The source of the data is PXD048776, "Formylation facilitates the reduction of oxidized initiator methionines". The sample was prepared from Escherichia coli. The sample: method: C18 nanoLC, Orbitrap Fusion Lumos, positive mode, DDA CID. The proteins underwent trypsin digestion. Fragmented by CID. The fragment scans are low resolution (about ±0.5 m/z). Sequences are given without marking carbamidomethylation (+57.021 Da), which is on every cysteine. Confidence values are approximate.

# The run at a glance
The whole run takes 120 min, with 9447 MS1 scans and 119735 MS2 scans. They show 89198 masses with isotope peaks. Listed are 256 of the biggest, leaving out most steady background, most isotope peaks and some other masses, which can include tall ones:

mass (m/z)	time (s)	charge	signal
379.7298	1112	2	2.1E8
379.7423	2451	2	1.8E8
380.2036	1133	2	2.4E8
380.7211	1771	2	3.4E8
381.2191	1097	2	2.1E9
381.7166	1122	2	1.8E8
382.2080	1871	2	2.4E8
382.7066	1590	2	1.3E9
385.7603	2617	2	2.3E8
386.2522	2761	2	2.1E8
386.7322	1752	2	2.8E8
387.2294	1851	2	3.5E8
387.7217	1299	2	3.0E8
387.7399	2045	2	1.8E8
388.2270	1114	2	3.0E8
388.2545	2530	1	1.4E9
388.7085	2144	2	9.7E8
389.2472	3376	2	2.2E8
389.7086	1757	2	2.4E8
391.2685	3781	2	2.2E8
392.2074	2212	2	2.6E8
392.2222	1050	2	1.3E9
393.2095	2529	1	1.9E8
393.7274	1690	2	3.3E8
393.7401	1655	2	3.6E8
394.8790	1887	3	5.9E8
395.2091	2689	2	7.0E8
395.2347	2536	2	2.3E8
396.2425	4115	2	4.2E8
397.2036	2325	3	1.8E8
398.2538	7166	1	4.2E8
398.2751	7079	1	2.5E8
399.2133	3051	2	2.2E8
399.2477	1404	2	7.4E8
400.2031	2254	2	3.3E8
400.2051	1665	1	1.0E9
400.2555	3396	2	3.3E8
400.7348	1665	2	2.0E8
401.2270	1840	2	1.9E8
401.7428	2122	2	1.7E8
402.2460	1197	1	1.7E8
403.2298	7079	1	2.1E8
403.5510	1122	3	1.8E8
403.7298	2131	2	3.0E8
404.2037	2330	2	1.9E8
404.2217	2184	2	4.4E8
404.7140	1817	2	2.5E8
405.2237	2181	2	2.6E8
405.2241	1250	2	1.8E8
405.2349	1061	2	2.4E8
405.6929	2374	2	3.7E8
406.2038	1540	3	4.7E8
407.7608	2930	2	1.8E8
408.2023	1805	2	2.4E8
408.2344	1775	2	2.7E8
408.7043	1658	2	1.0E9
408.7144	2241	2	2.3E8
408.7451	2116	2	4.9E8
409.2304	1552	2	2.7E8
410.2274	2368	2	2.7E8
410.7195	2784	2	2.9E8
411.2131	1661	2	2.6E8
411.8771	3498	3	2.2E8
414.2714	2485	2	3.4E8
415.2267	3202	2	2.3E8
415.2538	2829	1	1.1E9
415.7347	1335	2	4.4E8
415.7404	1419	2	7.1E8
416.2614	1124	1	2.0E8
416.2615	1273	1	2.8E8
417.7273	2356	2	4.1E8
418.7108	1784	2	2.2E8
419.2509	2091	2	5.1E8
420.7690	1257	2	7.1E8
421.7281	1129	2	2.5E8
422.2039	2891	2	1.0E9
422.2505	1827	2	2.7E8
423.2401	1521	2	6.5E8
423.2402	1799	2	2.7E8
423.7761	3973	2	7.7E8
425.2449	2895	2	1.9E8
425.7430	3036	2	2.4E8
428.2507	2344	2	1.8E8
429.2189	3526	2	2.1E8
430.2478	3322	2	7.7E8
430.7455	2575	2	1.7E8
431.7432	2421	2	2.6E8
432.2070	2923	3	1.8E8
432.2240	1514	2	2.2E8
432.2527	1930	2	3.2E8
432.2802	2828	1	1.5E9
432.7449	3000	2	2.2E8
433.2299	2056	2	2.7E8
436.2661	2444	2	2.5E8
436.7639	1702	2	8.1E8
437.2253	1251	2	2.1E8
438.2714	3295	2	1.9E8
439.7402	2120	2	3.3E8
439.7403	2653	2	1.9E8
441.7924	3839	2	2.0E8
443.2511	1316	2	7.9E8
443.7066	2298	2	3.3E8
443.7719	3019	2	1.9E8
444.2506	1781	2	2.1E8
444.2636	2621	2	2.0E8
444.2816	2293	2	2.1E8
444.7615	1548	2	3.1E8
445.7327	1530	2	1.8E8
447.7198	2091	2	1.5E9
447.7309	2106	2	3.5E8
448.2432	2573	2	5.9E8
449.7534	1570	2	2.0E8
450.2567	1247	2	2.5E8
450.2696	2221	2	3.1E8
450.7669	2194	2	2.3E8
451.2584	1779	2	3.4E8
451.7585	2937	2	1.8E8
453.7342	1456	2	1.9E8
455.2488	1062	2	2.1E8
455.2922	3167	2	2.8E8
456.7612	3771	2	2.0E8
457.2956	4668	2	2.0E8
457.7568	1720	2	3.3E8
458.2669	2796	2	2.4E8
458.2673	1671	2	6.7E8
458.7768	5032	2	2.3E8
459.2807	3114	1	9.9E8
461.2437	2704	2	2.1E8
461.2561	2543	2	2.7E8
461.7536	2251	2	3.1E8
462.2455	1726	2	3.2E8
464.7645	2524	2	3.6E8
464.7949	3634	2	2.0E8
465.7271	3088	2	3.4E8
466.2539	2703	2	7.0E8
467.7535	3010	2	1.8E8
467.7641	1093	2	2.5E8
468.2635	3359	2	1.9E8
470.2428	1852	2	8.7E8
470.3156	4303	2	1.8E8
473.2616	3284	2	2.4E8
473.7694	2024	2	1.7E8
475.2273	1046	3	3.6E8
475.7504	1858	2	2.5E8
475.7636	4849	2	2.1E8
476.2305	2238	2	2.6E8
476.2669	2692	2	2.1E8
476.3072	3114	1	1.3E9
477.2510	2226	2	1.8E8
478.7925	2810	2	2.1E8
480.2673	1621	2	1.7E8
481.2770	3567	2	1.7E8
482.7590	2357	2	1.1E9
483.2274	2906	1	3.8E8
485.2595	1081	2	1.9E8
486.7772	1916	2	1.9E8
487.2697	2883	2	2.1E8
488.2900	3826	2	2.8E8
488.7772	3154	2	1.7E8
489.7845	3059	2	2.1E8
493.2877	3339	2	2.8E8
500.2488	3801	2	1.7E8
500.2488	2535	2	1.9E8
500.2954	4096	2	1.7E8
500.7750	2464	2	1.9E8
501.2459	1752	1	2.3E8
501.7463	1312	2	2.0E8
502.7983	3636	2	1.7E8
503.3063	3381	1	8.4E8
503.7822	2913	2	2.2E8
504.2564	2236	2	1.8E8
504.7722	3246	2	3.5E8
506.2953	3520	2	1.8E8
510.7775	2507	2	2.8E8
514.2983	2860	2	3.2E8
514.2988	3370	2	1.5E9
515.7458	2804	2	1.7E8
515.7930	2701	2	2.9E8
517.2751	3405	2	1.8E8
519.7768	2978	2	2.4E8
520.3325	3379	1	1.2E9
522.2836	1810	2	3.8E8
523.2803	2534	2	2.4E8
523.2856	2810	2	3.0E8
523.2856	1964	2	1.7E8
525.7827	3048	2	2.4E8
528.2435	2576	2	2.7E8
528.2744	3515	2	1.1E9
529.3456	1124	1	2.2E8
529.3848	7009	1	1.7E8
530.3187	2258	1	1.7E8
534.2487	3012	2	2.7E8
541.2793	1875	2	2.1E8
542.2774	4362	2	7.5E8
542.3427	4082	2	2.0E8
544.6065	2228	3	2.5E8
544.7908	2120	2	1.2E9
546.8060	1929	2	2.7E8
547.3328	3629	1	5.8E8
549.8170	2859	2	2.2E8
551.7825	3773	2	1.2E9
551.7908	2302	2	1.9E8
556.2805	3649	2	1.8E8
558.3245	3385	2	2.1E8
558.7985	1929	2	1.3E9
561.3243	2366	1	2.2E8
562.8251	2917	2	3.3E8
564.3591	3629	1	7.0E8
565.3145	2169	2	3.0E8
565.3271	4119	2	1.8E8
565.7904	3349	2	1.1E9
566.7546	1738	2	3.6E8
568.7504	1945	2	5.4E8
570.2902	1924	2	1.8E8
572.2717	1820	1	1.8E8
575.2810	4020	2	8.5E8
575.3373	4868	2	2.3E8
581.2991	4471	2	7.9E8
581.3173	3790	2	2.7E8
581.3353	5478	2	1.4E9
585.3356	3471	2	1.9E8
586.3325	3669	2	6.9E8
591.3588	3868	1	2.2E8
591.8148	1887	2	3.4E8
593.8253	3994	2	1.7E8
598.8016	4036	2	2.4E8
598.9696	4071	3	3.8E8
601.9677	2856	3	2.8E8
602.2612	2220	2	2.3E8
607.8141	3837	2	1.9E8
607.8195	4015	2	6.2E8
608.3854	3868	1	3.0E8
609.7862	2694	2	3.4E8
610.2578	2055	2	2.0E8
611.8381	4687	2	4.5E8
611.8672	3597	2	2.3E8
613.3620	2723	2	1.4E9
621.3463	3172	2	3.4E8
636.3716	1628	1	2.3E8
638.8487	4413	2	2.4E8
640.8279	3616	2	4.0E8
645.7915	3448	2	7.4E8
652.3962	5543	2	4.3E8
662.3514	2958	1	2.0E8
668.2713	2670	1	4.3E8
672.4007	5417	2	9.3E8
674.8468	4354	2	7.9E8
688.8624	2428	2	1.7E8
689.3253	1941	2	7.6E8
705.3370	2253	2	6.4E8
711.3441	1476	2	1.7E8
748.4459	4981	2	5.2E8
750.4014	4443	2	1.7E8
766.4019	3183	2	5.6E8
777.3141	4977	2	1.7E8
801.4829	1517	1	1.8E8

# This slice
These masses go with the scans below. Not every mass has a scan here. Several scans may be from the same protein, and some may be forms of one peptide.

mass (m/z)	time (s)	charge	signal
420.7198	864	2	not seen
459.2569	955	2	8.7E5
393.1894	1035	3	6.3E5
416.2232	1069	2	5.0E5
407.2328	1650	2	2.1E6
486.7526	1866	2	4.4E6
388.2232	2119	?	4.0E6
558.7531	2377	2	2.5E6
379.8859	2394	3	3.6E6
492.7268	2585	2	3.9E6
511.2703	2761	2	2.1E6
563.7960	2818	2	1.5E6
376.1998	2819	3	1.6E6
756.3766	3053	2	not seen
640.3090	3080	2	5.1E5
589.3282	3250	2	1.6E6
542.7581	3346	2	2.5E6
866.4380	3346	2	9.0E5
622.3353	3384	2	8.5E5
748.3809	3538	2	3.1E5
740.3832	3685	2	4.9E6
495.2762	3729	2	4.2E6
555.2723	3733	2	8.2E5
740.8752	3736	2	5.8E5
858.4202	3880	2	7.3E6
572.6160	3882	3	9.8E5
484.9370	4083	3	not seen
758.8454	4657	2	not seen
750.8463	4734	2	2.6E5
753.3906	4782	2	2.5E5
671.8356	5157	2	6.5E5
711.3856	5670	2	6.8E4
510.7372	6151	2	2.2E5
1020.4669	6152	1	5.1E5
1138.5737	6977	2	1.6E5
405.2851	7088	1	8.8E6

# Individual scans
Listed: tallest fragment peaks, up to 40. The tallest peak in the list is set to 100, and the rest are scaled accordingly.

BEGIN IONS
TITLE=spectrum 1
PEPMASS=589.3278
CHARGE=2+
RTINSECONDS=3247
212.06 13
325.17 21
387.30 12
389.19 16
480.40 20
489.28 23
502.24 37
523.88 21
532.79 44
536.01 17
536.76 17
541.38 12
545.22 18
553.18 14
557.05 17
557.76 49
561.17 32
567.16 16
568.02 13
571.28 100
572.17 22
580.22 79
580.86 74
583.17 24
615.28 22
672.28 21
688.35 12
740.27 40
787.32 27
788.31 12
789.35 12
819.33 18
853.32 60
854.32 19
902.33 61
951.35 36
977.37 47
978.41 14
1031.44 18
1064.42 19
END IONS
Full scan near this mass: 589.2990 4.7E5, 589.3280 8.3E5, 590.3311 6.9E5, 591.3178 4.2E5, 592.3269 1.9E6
Peptide call: ISGTM[Oxidation]GILLEK
Est. probability: 99%
Source protein: Replicative DNA helicase DnaB (dnaB, P0ACB0)
Fragment assignments: y3 389.19 | y9 2+ 489.28 | y4 502.24 | y10 2+ 532.79 | p-H2O 2+ 580.22 | y5 615.28 | y6 672.28 | y7 819.33 | b9 902.33 | y9 977.37 | y9 13C 978.41 | b10 1031.44 | y10 1064.42

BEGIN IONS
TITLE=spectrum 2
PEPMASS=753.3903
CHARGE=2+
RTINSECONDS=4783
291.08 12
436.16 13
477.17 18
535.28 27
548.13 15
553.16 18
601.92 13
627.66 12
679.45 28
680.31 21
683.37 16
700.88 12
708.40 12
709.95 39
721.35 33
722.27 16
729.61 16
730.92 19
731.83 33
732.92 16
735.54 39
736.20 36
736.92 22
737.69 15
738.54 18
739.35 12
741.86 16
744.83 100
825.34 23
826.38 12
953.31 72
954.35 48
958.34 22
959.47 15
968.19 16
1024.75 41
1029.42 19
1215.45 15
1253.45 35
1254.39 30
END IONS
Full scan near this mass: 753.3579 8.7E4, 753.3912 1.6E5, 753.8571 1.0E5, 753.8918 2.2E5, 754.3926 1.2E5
Peptide call: [Delta:H(2)C(2)]-LINSVQNYAWGSK
Est. probability: 85%
Source protein: Mannose-6-phosphate isomerase (manA, P00946)
Fragment assignments: y3 291.08 | b4-H2O 436.16 | y4 477.17 | b5-H2O 535.28 | y5 548.13 | b5 553.16 | y11 2+ 627.66 | y7 825.34 | y7 13C 826.38 | y8 953.31 | y8 13C 954.35 | b8 958.34 | b8 13C 959.47 | b9 1029.42 | b10 1215.45 | y11 1253.45 | y11 13C 1254.39

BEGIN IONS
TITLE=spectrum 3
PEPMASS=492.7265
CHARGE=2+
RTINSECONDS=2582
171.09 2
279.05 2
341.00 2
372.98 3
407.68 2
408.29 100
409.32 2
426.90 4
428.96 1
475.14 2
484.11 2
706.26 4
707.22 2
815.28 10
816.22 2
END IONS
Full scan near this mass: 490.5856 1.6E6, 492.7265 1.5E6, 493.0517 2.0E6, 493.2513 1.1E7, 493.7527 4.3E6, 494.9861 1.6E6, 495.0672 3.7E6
Peptide call: no peptide assigned

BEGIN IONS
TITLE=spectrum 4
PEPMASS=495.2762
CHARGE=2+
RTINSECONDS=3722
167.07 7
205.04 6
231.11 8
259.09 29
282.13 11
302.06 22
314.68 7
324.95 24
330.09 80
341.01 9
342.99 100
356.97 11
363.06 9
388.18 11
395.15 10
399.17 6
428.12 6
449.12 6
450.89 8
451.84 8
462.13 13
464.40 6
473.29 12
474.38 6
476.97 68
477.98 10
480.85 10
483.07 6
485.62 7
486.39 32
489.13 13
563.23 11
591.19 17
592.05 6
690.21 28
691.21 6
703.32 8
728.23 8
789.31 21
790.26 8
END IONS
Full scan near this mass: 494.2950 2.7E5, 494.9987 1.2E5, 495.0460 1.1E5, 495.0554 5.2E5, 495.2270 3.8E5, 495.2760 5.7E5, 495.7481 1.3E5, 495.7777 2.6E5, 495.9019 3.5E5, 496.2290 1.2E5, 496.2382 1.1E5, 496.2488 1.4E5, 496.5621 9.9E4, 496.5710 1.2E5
Peptide call: ISVVEVMGR
Est. probability: 99%
Source protein: ATP-dependent 6-phosphofructokinase isozyme 1 (pfkA, P0A797)
Fragment assignments: b3-H2O 282.13 | y3 363.06 | y7 2+ 395.15 | b4 399.17 | y4 462.13 | p-H2O 2+ 486.39 | y5 591.19 | y5 13C 592.05 | y6 690.21 | y6 13C 691.21 | y7 789.31 | y7 13C 790.26

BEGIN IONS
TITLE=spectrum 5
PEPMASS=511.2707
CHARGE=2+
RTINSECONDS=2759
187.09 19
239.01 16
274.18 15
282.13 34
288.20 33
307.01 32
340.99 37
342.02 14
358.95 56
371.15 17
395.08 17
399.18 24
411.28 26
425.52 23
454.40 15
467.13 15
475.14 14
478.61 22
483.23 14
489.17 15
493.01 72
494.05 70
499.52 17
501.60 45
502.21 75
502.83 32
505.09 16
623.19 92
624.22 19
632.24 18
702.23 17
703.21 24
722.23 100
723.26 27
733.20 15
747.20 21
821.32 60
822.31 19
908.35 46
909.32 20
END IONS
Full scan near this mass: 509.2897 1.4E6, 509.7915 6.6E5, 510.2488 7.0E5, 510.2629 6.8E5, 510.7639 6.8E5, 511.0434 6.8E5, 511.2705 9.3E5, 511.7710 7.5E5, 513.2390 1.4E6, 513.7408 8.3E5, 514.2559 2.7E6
Against scan 4, the neutral mass is about 31.99 Da heavier. Recurring here: that scan's b4. Moved by the same mass, divided by the ion's charge: scan 4's y3 to 395.08, y5 to 623.19, y6 to 722.23, y7 to 821.32, y7 2+ to 411.28.
Peptide call: ISVVEVM[Dioxidation]GR
Est. probability: 85%
Source protein: ATP-dependent 6-phosphofructokinase isozyme 1 (pfkA, P0A797)
Fragment assignments: b3-H2O 282.13 | a4 371.15 | y3 395.08 | b4 399.18 | y7 2+ 411.28 | p-H2O 2+ 502.21 | y5 623.19 | y5 13C 624.22 | y6 722.23 | y6 13C 723.26 | y7 821.32 | y7 13C 822.31 | y8 908.35 | y8 13C 909.32

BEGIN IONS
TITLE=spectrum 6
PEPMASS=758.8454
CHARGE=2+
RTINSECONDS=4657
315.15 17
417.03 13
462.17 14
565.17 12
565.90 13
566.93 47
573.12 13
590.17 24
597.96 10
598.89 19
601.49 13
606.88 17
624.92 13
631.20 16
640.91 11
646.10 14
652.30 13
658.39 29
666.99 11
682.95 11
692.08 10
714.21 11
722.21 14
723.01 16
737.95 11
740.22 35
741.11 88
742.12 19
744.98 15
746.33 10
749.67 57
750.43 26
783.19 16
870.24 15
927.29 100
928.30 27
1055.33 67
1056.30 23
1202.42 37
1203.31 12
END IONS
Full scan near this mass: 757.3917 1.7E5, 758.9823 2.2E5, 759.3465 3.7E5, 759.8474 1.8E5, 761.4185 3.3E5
Peptide call: SNLFQGSW[Dioxidation]NFER
Est. probability: 90%
Source protein: PTS system mannose-specific EIID component (manZ, P69807)
Fragment assignments: b3 315.15 | b4 462.17 | y4 565.17 | b5-NH3 573.12 | b5 590.17 | y10 2+ 658.39 | p-H2O 2+ 749.67 | y5 783.19 | y6 870.24 | y7 927.29 | y7 13C 928.30 | y8 1055.33 | y8 13C 1056.30 | y9 1202.42 | y9 13C 1203.31

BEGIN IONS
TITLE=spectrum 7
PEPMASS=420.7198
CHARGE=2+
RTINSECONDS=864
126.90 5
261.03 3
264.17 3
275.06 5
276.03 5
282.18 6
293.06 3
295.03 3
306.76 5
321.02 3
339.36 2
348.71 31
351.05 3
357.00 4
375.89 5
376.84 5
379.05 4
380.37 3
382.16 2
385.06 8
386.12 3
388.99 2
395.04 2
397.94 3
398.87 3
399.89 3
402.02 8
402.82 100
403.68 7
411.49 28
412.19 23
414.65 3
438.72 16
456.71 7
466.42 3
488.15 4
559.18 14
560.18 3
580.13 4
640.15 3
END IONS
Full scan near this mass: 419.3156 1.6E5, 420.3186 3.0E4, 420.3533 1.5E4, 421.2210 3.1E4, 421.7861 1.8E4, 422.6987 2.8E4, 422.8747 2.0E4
Peptide call: SGHALNNK
Est. probability: 99%
Source protein: UDP-3-O-acyl-N-acetylglucosamine deacetylase (lpxC, P0A727)
Fragment assignments: b2-H2O 126.90 | y2 261.03 | y6 2+ 348.71 | p-H2O 2+ 411.49 | y4 488.15 | y5 559.18 | y5 13C 560.18 | b6 580.13

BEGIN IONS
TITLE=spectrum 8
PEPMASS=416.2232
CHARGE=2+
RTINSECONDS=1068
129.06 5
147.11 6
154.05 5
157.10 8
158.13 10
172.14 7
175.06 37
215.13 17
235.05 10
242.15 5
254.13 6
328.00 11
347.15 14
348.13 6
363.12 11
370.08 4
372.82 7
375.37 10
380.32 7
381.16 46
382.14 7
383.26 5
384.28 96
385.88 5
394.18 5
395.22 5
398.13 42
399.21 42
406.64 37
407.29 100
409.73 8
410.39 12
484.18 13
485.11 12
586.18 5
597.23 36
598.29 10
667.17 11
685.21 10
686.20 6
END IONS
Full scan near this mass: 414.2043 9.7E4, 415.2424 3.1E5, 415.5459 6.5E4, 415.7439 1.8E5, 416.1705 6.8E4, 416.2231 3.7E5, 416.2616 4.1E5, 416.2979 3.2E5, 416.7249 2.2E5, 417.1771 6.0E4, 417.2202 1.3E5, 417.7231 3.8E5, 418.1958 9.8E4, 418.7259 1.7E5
Peptide call: SM[Oxidation]IHTVK
Est. probability: 99%
Source protein: Putative 2-dehydro-3-deoxy-D-gluconate aldolase YagE (yagE, P75682)
Fragment assignments: y1-H2O 129.06 | y1 147.11 | b2 235.05 | y3 347.15 | y6 2+ 372.82 | p-H2O 2+ 407.29 | y4 484.18 | b5 586.18 | y5 597.23 | y5 13C 598.29 | b6-H2O 667.17 | b6 685.21 | b6 13C 686.20

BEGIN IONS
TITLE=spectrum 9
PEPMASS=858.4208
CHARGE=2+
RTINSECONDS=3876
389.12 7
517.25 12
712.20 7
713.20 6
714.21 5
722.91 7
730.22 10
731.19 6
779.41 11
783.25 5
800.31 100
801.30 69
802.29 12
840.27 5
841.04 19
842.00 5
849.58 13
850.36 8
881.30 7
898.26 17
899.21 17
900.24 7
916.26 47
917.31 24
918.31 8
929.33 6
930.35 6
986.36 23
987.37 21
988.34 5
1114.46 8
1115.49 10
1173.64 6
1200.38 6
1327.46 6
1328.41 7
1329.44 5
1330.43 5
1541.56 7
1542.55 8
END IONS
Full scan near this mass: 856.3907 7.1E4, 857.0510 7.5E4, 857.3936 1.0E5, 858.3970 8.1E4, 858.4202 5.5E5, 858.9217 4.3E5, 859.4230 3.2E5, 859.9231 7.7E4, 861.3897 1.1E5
Peptide call: SALDSQQGEPWQTIR
Est. probability: 99%
Source protein: Mannose-6-phosphate isomerase (manA, P00946)
Fragment assignments: y3 389.12 | y4 517.25 | b7-H2O 712.20 | y12 2+ 722.91 | b7 730.22 | b7 13C 731.19 | y13 2+ 779.41 | y6-NH3 783.25 | y6 800.31 | p-H2O 2+ 849.58 | b9-H2O 898.26 | b9 916.26 | b9 13C 917.31 | y7 929.33 | y8 986.36 | y9 1114.46 | b12 1327.46 | b14 1541.56 | b14 13C 1542.55

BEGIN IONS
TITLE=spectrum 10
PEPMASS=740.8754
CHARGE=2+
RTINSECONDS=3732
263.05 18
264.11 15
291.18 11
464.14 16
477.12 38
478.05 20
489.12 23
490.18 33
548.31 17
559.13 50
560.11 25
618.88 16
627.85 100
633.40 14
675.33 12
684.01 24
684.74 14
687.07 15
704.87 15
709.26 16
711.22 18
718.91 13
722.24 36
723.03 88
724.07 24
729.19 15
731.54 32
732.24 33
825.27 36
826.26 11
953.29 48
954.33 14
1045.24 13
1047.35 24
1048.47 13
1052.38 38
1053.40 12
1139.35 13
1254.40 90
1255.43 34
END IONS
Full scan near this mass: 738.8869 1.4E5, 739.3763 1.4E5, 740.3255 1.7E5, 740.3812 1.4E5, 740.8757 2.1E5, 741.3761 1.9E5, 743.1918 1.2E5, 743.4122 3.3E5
Against scan 2, this peptide measures about 25.03 Da lighter. Recurring here: scan 2's y3, y4, y5, y7, y8 and y11 2+.
Peptide call: LIN[Deamidated]SVQNYAWGSK
Est. probability: 90%
Source protein: Mannose-6-phosphate isomerase (manA, P00946)
Fragment assignments: y3 291.18 | y4 477.12 | y5 548.31 | y11-H2O 2+ 618.88 | y11 2+ 627.85 | y12-H2O 2+ 675.33 | y12 2+ 684.74 | y6 711.22 | p-H2O 2+ 732.24 | y7 825.27 | y7 13C 826.26 | y8 953.29 | y8 13C 954.33 | y9 1052.38 | y9 13C 1053.40 | y10 1139.35 | y11 1254.40 | y11 13C 1255.43

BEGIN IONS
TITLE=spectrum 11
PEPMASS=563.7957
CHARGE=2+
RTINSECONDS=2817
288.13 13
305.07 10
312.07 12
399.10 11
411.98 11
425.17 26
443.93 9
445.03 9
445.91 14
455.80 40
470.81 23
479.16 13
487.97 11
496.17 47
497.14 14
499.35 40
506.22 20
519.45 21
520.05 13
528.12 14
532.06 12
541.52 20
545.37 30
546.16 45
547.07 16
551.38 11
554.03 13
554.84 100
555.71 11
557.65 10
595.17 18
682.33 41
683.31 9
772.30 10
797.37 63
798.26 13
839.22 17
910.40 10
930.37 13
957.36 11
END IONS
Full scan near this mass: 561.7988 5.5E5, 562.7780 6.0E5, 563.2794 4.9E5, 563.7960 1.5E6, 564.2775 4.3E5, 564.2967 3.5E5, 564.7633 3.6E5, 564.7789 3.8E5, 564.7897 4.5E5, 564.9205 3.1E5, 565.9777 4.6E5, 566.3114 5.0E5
Peptide call: DTIDSVAHLR
Est. probability: 99%
Source protein: Putative 2-dehydro-3-deoxy-D-gluconate aldolase YagE (yagE, P75682)
Fragment assignments: y2 288.13 | b3-H2O 312.07 | y7 2+ 399.10 | y3 425.17 | b4 445.03 | y8 2+ 455.80 | y4-NH3 479.16 | y4 496.17 | y4 13C 497.14 | y9 2+ 506.22 | b5 532.06 | p-H2O 2+ 554.84 | y5 595.17 | y6 682.33 | y6 13C 683.31 | y7 797.37 | y7 13C 798.26 | b8 839.22 | y8 910.40

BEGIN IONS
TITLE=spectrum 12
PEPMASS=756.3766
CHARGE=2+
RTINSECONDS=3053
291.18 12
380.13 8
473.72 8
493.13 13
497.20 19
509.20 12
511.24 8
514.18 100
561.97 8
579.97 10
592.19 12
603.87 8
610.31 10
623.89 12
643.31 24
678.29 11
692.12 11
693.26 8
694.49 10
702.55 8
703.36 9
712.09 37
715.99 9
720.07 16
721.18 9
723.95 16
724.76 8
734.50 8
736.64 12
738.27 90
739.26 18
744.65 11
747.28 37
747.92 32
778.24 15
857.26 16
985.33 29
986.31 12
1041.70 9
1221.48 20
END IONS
Peptide call: LINSVQNYAW[Dioxidation]GSK
Est. probability: 85%
Source protein: Mannose-6-phosphate isomerase (manA, P00946)
Fragment assignments: y3 291.18 | y8 2+ 493.13 | b5-H2O or y4 509.20 | y11 2+ 643.31 | p-H2O 2+ 747.28 | y7 857.26 | y8 985.33 | y8 13C 986.31 | b10 1221.48

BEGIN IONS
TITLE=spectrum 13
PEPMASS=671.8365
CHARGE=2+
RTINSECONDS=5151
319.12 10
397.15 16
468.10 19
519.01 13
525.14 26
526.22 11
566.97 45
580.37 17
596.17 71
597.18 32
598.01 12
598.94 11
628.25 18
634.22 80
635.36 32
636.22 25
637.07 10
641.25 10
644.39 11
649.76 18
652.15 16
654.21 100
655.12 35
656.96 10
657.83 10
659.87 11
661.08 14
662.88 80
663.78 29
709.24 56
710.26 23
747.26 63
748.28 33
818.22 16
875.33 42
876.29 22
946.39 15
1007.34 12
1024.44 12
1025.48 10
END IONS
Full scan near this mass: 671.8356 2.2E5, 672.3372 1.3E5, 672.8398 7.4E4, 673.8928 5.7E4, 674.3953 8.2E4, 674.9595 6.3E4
Peptide call: [Gln->pyro-Glu]-QVWAGAIDTVGDK
Est. probability: 99%
Source protein: Probable acrylyl-CoA reductase AcuI (acuI, P26646)
Fragment assignments: y3 319.12 | b3 397.15 | b4 468.10 | b5 525.14 | b5 13C 526.22 | y11 2+ 566.97 | b6 596.17 | b6 13C 597.18 | y6 634.22 | y6 13C 635.36 | p-H2O 2+ 662.88 | b7 709.24 | b7 13C 710.26 | y7 747.26 | y7 13C 748.28 | y8 818.22 | y9 875.33 | y9 13C 876.29 | y10 946.39 | b10-NH3 1007.34 | b10 1024.44

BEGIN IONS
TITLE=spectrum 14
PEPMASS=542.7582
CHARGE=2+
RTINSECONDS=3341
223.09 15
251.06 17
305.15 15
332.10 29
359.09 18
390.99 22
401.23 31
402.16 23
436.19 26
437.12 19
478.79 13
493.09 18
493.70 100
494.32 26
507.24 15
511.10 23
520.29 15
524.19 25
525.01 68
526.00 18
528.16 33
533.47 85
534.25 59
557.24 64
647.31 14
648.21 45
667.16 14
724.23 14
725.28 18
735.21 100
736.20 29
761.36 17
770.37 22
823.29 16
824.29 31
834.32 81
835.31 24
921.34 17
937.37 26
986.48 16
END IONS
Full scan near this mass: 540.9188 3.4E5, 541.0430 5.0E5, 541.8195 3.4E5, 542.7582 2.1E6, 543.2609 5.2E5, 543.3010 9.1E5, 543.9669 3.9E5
Peptide call: YSVSDMINR
Est. probability: 99%
Source protein: ATP-dependent 6-phosphofructokinase isozyme 1 (pfkA, P0A797)
Fragment assignments: a2 223.09 | b2 251.06 | b3-H2O 332.10 | y3 402.16 | a5 524.19 | p-H2O 2+ 533.47 | y5 648.21 | y6 735.21 | y6 13C 736.20 | y7 834.32 | y7 13C 835.31 | y8 921.34

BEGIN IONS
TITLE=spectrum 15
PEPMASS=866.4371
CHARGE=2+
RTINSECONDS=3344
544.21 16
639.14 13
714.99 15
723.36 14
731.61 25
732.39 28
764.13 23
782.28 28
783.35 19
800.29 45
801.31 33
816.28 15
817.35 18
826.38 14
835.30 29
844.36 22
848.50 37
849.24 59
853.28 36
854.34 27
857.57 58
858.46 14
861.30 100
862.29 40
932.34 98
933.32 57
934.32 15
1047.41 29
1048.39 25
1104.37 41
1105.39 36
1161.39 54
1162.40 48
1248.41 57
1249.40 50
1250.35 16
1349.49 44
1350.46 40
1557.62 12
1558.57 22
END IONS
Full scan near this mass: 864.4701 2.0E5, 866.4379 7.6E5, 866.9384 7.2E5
Peptide call: IGVLTSGGDAPGM[Dioxidation]NAAIR
Est. probability: 85%
Source protein: ATP-dependent 6-phosphofructokinase isozyme 1 (pfkA, P0A797)
Fragment assignments: y5 544.21 | y15 2+ 731.61 | y7 764.13 | b9-H2O 782.28 | b9 800.29 | y8-NH3 844.36 | b10-H2O 853.28 | p-H2O 2+ 857.57 | y8 861.30 | y8 13C 862.29 | y9 932.34 | y9 13C 933.32 | y10 1047.41 | y11 1104.37 | y12 1161.39 | y12 13C 1162.40 | y13 1248.41 | y13 13C 1249.40 | y14 1349.49 | y14 13C 1350.46 | b17 1557.62

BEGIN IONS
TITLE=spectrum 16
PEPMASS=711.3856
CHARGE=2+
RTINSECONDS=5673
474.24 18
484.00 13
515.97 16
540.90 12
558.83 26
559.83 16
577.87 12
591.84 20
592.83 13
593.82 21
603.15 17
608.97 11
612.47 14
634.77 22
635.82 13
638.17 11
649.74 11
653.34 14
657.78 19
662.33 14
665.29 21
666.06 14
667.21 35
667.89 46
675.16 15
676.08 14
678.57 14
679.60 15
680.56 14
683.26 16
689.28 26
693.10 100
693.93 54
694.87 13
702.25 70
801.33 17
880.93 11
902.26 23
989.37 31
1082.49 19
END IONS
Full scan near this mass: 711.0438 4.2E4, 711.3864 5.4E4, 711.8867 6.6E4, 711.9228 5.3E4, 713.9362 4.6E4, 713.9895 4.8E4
Peptide call: FTALSTVVEAIDR
Est. probability: 99%
Source protein: ATP-dependent 6-phosphofructokinase isozyme 1 (pfkA, P0A797)
Fragment assignments: y4 474.24 | y5 603.15 | y7 801.33 | y8 902.26 | y9 989.37

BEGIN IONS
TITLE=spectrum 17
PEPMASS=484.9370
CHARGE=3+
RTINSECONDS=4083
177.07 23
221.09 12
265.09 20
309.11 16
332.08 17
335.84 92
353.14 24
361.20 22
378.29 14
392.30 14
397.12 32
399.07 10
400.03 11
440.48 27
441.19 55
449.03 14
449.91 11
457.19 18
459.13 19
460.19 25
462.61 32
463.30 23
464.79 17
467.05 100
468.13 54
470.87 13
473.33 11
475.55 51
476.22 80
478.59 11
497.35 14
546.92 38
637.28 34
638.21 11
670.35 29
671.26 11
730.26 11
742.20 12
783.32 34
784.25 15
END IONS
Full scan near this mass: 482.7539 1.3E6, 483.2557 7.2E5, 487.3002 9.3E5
Peptide call: W[Dioxidation]THVNIPLVVSR
Est. probability: 70%
Source protein: PTS system mannose-specific EIID component (manZ, P69807), if the peptide is right
Fragment assignments: y6 2+ or b5 2+ 335.84 | y3 361.20 | b6 2+ or y7 2+ 392.30 | b7 2+ 441.19 | b3 457.19 | y4 460.19 | b8 2+ 497.35 | b9 2+ 546.92 | y6 670.35 | y6 13C 671.26 | b6 783.32 | b6 13C 784.25

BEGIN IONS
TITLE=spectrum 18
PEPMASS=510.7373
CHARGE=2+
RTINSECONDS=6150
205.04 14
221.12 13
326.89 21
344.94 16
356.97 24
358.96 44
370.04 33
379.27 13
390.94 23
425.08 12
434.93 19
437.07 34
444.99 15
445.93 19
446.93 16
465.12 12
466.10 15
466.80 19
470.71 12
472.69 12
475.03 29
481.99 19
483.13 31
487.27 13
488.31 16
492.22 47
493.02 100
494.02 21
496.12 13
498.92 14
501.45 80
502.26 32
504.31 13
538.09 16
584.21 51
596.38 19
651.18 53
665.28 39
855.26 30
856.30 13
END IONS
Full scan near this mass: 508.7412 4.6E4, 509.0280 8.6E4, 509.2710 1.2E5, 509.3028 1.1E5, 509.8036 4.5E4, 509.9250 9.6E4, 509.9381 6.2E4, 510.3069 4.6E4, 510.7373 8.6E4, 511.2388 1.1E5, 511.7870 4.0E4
Peptide call: GTDYTIGFF
Est. probability: 95%
Source protein: ATP-dependent 6-phosphofructokinase isozyme 1 (pfkA, P0A797)
Fragment assignments: y3 370.04 | b4 437.07 | y4 483.13 | p-H2O 2+ 501.45 | b5 538.09 | y5 584.21 | b6 651.18 | b8 855.26 | b8 13C 856.30

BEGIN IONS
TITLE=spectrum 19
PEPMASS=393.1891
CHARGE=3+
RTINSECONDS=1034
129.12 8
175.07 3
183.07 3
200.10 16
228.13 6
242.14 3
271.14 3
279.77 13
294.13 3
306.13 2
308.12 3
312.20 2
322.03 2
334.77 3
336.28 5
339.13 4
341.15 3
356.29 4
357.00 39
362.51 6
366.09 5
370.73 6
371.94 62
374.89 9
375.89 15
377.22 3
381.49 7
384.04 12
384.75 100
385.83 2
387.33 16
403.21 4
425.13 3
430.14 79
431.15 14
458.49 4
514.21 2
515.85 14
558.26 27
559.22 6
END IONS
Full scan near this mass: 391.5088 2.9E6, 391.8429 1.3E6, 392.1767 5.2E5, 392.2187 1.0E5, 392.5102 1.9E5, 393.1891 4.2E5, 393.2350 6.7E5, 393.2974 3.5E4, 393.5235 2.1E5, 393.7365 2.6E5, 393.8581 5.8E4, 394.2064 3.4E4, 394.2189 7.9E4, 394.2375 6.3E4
Peptide call: M[Oxidation]PQHDQLHR
Est. probability: 90%
Source protein: 33 kDa chaperonin (hslO, P0A6Y7)
Fragment assignments: y1 175.07 | y2 312.20 | y5 2+ 334.77 | b6 2+ 377.22 | p-H2O 3+ 387.33 | y6 2+ 403.21 | y8 2+ 515.85

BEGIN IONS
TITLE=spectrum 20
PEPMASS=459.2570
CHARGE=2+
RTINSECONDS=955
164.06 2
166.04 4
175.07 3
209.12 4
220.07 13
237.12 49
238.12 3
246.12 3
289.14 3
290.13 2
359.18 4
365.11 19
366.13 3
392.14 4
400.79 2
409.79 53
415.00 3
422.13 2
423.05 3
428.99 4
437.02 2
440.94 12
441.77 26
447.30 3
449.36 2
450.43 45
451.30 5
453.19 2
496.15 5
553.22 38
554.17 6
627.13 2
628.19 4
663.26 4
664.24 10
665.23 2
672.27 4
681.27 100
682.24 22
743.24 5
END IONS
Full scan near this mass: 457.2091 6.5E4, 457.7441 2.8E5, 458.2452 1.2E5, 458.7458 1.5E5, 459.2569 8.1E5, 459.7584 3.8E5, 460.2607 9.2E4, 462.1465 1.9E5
Peptide call: VHQGHLAR
Est. probability: 99%
Source protein: Ribosomal RNA small subunit methyltransferase A (rsmA, Q8XA14)
Fragment assignments: y1 175.07 | a2 209.12 | b2-NH3 220.07 | b2 237.12 | y2 246.12 | y3 359.18 | b3 365.11 | b3 13C 366.13 | y7 2+ 409.79 | b4 422.13 | p-H2O 2+ 450.43 | y4 496.15 | y5 553.22 | y5 13C 554.17 | y6-H2O 663.26 | y6-NH3 664.24 | y6-NH3 13C 665.23 | b6 672.27 | y6 681.27 | y6 13C 682.24 | b7 743.24

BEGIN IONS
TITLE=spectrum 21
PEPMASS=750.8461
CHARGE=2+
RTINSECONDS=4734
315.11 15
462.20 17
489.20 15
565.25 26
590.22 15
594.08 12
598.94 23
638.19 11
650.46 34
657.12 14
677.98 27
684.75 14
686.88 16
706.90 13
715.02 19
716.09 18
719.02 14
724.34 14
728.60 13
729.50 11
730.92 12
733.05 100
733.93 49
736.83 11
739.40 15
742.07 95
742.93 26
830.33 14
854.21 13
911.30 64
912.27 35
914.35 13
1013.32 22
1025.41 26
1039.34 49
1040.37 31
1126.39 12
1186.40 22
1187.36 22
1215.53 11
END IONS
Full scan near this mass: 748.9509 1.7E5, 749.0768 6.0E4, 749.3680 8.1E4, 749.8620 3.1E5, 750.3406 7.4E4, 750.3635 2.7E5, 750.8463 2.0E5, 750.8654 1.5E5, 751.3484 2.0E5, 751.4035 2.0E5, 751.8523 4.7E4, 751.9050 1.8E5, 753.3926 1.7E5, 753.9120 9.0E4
Compared with scan 6, the neutral mass is about 16.00 Da lighter. Shared peaks include scan 6's b3, b4, b5 and y4. Shifted by that mass, divided by the ion's charge: scan 6's y6 to 854.21, y7 to 911.30, y8 to 1039.34, y9 to 1186.40, y10 2+ to 650.46.
Peptide call: SNLFQGSW[Oxidation]NFER
Est. probability: 75%
Source protein: PTS system mannose-specific EIID component (manZ, P69807), if the peptide is right
Fragment assignments: b3 315.11 | b4 462.20 | y4 565.25 | b5 590.22 | y10 2+ 650.46 | p-H2O 2+ 742.07 | y6 854.21 | y7 911.30 | y7 13C 912.27 | y8 1039.34 | y8 13C 1040.37 | y9 1186.40

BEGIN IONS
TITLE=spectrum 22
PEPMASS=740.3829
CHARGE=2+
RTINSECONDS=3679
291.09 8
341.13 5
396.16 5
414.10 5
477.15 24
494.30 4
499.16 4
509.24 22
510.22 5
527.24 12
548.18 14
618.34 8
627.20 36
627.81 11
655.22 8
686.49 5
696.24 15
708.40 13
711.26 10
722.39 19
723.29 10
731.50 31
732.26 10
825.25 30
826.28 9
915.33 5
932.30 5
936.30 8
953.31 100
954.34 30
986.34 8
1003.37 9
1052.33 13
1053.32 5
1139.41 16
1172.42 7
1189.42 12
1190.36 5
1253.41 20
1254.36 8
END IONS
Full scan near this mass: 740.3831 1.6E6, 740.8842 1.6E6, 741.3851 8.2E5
Compared with scan 10, this peptide measures about 0.99 Da lighter. The peaks in common include scan 10's y3, y4, y5, y6, y7, y8, y9 and y10.
Peptide call: LINSVQNYAWGSK
Est. probability: 99%
Source protein: Mannose-6-phosphate isomerase (manA, P00946)
Fragment assignments: y3 291.09 | b3 341.13 | y4 477.15 | a5 499.16 | b5-H2O 509.24 | b5 527.24 | y5 548.18 | y11-H2O 2+ 618.34 | y11 2+ 627.20 | b6 655.22 | y6 711.26 | p-H2O 2+ 731.50 | y7 825.25 | y7 13C 826.28 | b8-NH3 915.33 | b8 932.30 | y8-NH3 936.30 | y8 953.31 | y8 13C 954.34 | b9-NH3 986.34 | b9 1003.37 | y9 1052.33 | y9 13C 1053.32 | y10 1139.41 | b10-NH3 1172.42 | b10 1189.42 | b10 13C 1190.36 | y11 1253.41 | y11 13C 1254.36

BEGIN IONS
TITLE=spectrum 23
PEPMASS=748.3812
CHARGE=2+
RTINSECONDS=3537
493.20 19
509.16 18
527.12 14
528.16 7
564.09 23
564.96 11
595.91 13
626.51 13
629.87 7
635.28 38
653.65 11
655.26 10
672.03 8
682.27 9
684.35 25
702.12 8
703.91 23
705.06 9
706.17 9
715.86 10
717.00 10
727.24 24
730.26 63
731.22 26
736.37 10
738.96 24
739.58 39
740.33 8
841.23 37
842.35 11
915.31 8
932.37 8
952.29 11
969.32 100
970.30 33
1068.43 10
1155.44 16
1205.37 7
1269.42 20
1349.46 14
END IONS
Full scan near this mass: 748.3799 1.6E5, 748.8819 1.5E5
Relative to scan 22, this peptide measures about 16.00 Da heavier. Recurring here: scan 22's b5, b6 and b8. Moved by the same mass: scan 22's b10 to 1205.37, y4 to 493.20, y5 to 564.09, y6 to 727.24, y7 to 841.23.
Peptide call: LINSVQNYAW[Oxidation]GSK
Est. probability: 90%
Source protein: Mannose-6-phosphate isomerase (manA, P00946)
Fragment assignments: y4 493.20 | b5-H2O 509.16 | b5 527.12 | y5 564.09 | y5 13C 564.96 | y11 2+ 635.28 | b6 655.26 | y6 727.24 | p-H2O 2+ 739.58 | p-NH3 2+ 740.33 | y7 841.23 | y7 13C 842.35 | b8-NH3 915.31 | b8 932.37 | y8-NH3 952.29 | y8 969.32 | y8 13C 970.30 | y9 1068.43 | y10 1155.44 | b10 1205.37 | y11 1269.42 | b12 1349.46

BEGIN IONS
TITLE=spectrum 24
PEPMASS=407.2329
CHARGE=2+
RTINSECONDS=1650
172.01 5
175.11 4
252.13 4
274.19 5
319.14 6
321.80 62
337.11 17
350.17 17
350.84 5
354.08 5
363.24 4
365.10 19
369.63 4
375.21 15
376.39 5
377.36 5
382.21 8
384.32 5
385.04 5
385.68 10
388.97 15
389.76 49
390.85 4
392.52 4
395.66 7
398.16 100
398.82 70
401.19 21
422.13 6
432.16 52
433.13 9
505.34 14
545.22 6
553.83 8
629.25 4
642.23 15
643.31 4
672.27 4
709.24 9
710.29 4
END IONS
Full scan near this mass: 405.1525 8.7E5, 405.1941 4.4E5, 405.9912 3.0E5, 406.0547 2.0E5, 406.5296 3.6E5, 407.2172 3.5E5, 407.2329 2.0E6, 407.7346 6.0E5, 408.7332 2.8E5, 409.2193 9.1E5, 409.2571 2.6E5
Peptide call: NGPIGTVR
Est. probability: 99%
Source protein: Replicative DNA helicase DnaB (dnaB, P0ACB0)
Fragment assignments: b2 172.01 | y1 175.11 | b3-NH3 252.13 | y2 274.19 | y6 2+ 321.80 | y7 2+ 350.17 | b4-NH3 365.10 | y3 375.21 | y3 13C 376.39 | b4 382.21 | p-H2O 2+ 398.16 | b5-NH3 422.13 | y4 432.16 | y4 13C 433.13 | y5 545.22 | y6 642.23 | y6 13C 643.31

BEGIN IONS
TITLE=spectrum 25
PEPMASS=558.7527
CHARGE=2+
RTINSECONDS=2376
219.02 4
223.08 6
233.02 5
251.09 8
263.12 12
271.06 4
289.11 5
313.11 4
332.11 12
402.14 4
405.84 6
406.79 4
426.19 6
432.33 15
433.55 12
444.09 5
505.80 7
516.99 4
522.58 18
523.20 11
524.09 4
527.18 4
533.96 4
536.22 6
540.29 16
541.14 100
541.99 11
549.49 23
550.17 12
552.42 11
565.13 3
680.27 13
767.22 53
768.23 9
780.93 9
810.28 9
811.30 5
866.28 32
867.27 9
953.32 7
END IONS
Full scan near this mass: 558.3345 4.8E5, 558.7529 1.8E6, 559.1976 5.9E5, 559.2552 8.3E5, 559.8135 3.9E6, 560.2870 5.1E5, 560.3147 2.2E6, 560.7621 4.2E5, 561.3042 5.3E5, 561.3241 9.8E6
Against scan 14, this peptide measures about 31.99 Da heavier. Recurring here: scan 14's b2 and y3. Moved by the same mass: scan 14's y5 to 680.27, y6 to 767.22, y7 to 866.28, y8 to 953.32.
Peptide call: YSVSDM[Dioxidation]INR
Est. probability: 90%
Source protein: ATP-dependent 6-phosphofructokinase isozyme 1 (pfkA, P0A797)
Fragment assignments: a2 223.08 | b2-H2O 233.02 | b2 251.09 | y2-H2O 271.06 | y2 289.11 | b3-H2O 332.11 | y3 402.14 | p-H2O 2+ 549.49 | y4 565.13 | y5 680.27 | y6 767.22 | y6 13C 768.23 | b7-H2O 810.28 | b7-H2O 13C 811.30 | y7 866.28 | y7 13C 867.27 | y8 953.32

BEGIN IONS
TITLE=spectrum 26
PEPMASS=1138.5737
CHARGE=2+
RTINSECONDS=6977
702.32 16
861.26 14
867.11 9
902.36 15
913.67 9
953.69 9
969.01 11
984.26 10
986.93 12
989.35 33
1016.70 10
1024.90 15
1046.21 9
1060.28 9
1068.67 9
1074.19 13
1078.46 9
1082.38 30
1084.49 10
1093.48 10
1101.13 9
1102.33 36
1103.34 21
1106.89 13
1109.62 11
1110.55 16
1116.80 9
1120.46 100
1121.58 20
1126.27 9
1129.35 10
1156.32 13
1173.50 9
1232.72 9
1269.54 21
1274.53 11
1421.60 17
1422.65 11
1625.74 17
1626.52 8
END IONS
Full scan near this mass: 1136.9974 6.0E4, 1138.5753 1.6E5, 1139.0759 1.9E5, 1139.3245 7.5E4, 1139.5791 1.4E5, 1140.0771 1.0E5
Peptide call: GTDYTIGFFTALSTVVEAIDR
Est. probability: 90%
Source protein: ATP-dependent 6-phosphofructokinase isozyme 1 (pfkA, P0A797)
Fragment assignments: y6 702.32 | y8 902.36 | b9-H2O 984.26 | y9 989.35 | y10-H2O 1084.49 | y10 1102.33 | p-H2O 2+ 1129.35 | b11-H2O 1156.32 | y11 1173.50 | b12-H2O 1269.54 | y12 1274.53 | y13 1421.60 | y13 13C 1422.65 | y15 1625.74

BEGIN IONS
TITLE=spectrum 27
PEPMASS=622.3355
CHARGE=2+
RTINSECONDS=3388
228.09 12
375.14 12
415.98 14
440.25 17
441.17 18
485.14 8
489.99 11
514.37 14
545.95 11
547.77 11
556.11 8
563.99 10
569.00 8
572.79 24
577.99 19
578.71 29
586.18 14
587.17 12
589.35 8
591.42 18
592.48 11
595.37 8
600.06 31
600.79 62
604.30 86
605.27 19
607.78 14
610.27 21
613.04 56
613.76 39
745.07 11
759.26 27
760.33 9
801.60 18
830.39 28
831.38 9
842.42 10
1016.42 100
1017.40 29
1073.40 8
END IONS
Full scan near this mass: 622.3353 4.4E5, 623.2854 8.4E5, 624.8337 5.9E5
Peptide call: VQN[Deamidated]AAGDIVSLR
Est. probability: 98%
Source protein: Mannose-6-phosphate isomerase (manA, P00946)
Fragment assignments: b2 228.09 | y3 375.14 | b5 485.14 | y11 2+ 572.79 | p-H2O 2+ 613.04 | y7 759.26 | y7 13C 760.33 | y8 830.39 | y8 13C 831.38 | y10 1016.42 | y10 13C 1017.40

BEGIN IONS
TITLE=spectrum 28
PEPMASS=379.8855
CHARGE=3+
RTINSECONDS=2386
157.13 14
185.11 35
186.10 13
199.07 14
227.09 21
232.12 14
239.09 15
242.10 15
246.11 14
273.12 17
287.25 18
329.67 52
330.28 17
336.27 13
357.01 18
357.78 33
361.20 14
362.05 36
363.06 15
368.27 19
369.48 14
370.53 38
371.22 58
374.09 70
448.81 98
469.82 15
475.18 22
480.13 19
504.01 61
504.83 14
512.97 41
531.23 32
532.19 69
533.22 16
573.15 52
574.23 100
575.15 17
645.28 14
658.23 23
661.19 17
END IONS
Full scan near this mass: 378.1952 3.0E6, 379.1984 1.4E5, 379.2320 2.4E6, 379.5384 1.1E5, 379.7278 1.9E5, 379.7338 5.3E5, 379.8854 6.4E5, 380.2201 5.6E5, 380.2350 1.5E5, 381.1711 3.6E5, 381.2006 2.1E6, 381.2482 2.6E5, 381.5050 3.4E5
Peptide call: LQTHPFLGPK
Est. probability: 25%
Source protein: Ribosomal RNA small subunit methyltransferase A (rsmA, Q8XA14), if the peptide is right
Fragment assignments: y2-NH3 227.09 | b2 242.10 | y6 2+ 329.67 | p-H2O 3+ 374.09 | y8 2+ 448.81 | b4 480.13 | y9 2+ 512.97 | y6 658.23

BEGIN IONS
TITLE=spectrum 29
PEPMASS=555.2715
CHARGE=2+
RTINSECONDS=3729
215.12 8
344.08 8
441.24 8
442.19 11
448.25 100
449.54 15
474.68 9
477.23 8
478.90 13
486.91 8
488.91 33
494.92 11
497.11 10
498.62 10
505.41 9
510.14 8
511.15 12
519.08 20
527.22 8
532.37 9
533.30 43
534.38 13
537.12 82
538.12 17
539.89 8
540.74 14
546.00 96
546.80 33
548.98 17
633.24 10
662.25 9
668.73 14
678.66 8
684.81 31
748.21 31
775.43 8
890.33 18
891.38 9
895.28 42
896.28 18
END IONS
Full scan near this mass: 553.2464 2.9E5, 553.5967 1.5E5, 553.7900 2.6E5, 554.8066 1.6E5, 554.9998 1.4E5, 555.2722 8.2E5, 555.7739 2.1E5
Peptide call: LTFN[Deamidated]GQWSR
Est. probability: 99%
Source protein: Replicative DNA helicase DnaB (dnaB, P0ACB0)
Fragment assignments: b2 215.12 | b3-H2O 344.08 | y3 448.25 | b4 477.23 | y8 2+ 498.62 | p-H2O 2+ 546.00 | y5 633.24 | b6 662.25 | y6 748.21 | y7 895.28 | y7 13C 896.28

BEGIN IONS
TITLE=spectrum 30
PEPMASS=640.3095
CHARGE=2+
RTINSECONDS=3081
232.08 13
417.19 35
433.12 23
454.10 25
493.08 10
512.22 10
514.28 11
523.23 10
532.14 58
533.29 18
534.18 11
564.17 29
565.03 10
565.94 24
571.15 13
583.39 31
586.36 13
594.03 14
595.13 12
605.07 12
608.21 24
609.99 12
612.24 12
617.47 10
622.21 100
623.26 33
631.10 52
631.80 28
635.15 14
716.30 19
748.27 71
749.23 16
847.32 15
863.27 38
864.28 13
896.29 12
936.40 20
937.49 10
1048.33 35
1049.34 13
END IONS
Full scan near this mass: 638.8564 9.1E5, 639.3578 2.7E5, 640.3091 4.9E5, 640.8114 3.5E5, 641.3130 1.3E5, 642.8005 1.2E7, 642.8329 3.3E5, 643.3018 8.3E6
Peptide call: no confident match

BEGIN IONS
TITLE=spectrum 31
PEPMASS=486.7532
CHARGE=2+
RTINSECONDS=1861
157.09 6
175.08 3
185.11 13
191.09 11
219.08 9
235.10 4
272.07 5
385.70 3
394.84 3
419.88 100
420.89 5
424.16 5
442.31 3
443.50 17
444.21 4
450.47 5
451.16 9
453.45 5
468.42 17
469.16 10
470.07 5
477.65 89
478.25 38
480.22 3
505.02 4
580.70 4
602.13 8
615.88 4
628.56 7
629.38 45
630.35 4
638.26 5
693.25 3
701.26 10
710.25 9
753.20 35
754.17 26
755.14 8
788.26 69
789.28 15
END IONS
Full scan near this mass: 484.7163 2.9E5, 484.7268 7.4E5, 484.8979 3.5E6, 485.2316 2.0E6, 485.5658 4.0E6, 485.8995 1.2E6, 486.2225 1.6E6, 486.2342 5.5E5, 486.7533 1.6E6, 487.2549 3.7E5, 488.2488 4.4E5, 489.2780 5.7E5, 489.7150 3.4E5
Peptide call: unknown

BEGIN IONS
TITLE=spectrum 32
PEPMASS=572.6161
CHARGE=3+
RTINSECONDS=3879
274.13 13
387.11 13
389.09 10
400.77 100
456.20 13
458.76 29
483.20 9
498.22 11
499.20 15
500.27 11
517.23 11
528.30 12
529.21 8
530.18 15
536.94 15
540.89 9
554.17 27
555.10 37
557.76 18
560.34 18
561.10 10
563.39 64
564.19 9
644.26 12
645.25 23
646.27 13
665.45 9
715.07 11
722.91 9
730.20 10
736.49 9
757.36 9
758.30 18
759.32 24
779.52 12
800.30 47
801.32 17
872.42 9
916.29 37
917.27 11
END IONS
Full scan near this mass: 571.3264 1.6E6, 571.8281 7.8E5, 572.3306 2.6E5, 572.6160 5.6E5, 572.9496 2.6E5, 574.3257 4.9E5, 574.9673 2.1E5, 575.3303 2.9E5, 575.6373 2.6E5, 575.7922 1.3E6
Same neutral mass as scan 9, in a different charge state and at about the same time. Recurring here: that scan's b7, b9, y3, y4, y6, y12 2+ and y13 2+.
Peptide call: SALDSQQGEPWQTIR
Est. probability: 99%
Source protein: Mannose-6-phosphate isomerase (manA, P00946)
Fragment assignments: b4 387.11 | y3 389.09 | y6 2+ 400.77 | b5-H2O or y7-H2O 2+ 456.20 | b9 2+ 458.76 | b10-H2O 2+ 498.22 | y4-H2O 499.20 | y4 517.23 | y9 2+ 557.76 | y11 2+ 665.45 | b13 2+ 715.07 | y12 2+ 722.91 | b7 730.20 | y13 2+ 779.52 | y6 800.30 | y6 13C 801.32 | b9 916.29 | b9 13C 917.27

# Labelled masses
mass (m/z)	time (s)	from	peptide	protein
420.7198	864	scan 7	SGHALNNK	lpxC
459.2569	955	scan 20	VHQGHLAR	rsmA
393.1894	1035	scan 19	M[Oxidation]PQHDQLHR	hslO
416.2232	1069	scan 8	SM[Oxidation]IHTVK	yagE
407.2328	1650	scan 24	NGPIGTVR	dnaB
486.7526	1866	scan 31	unlabelled	-
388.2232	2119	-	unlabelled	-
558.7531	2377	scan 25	YSVSDM[Dioxidation]INR	pfkA
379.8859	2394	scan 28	LQTHPFLGPK (only a guess)	rsmA, if the peptide is right
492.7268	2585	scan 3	unlabelled	-
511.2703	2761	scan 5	ISVVEVM[Dioxidation]GR	pfkA
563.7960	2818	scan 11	DTIDSVAHLR	yagE
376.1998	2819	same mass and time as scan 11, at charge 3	DTIDSVAHLR	yagE
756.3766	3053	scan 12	LINSVQNYAW[Dioxidation]GSK	manA
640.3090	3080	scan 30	unlabelled	-
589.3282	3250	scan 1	ISGTM[Oxidation]GILLEK	dnaB
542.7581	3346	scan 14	YSVSDMINR	pfkA
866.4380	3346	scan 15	IGVLTSGGDAPGM[Dioxidation]NAAIR	pfkA
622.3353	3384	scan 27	VQN[Deamidated]AAGDIVSLR	manA
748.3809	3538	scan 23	LINSVQNYAW[Oxidation]GSK	manA
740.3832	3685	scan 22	LINSVQNYAWGSK	manA
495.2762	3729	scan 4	ISVVEVMGR	pfkA
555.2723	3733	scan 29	LTFN[Deamidated]GQWSR	dnaB
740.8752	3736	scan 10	LIN[Deamidated]SVQNYAWGSK	manA
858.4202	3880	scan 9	SALDSQQGEPWQTIR	manA
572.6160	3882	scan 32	SALDSQQGEPWQTIR	manA
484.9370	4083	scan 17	W[Dioxidation]THVNIPLVVSR (uncertain)	manZ, if the peptide is right
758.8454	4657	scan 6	SNLFQGSW[Dioxidation]NFER	manZ
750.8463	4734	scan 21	SNLFQGSW[Oxidation]NFER (uncertain)	manZ, if the peptide is right
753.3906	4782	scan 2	[Delta:H(2)C(2)]-LINSVQNYAWGSK	manA
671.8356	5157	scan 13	[Gln->pyro-Glu]-QVWAGAIDTVGDK	acuI
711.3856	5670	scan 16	FTALSTVVEAIDR	pfkA
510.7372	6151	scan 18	GTDYTIGFF	pfkA
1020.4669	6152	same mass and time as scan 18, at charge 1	GTDYTIGFF	pfkA
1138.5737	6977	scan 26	GTDYTIGFFTALSTVVEAIDR	pfkA
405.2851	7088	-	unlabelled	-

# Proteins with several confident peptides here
- Scans 1, 24 and 29: 3 peptides of Replicative DNA helicase DnaB (dnaB, P0ACB0). These scans cover residues 297-307 and 443-459 of its 471 residues.
- Scans 2, 9, 10, 12, 22, 23, 27 and 32: 3 peptides of Mannose-6-phosphate isomerase (manA, P00946). These scans cover residues 4-16, 48-59 and 204-218 of its 391 residues.
- Scans 4, 5, 14, 15, 16, 18, 25 and 26: 6 peptides of ATP-dependent 6-phosphofructokinase isozyme 1 (pfkA, P0A797). These scans cover residues 5-22, 56-64, 133-153 and 164-172 of its 320 residues.
- Scans 8 and 11: 2 peptides of Putative 2-dehydro-3-deoxy-D-gluconate aldolase YagE (yagE, P75682). These scans cover residues 168-184 of its 302 residues.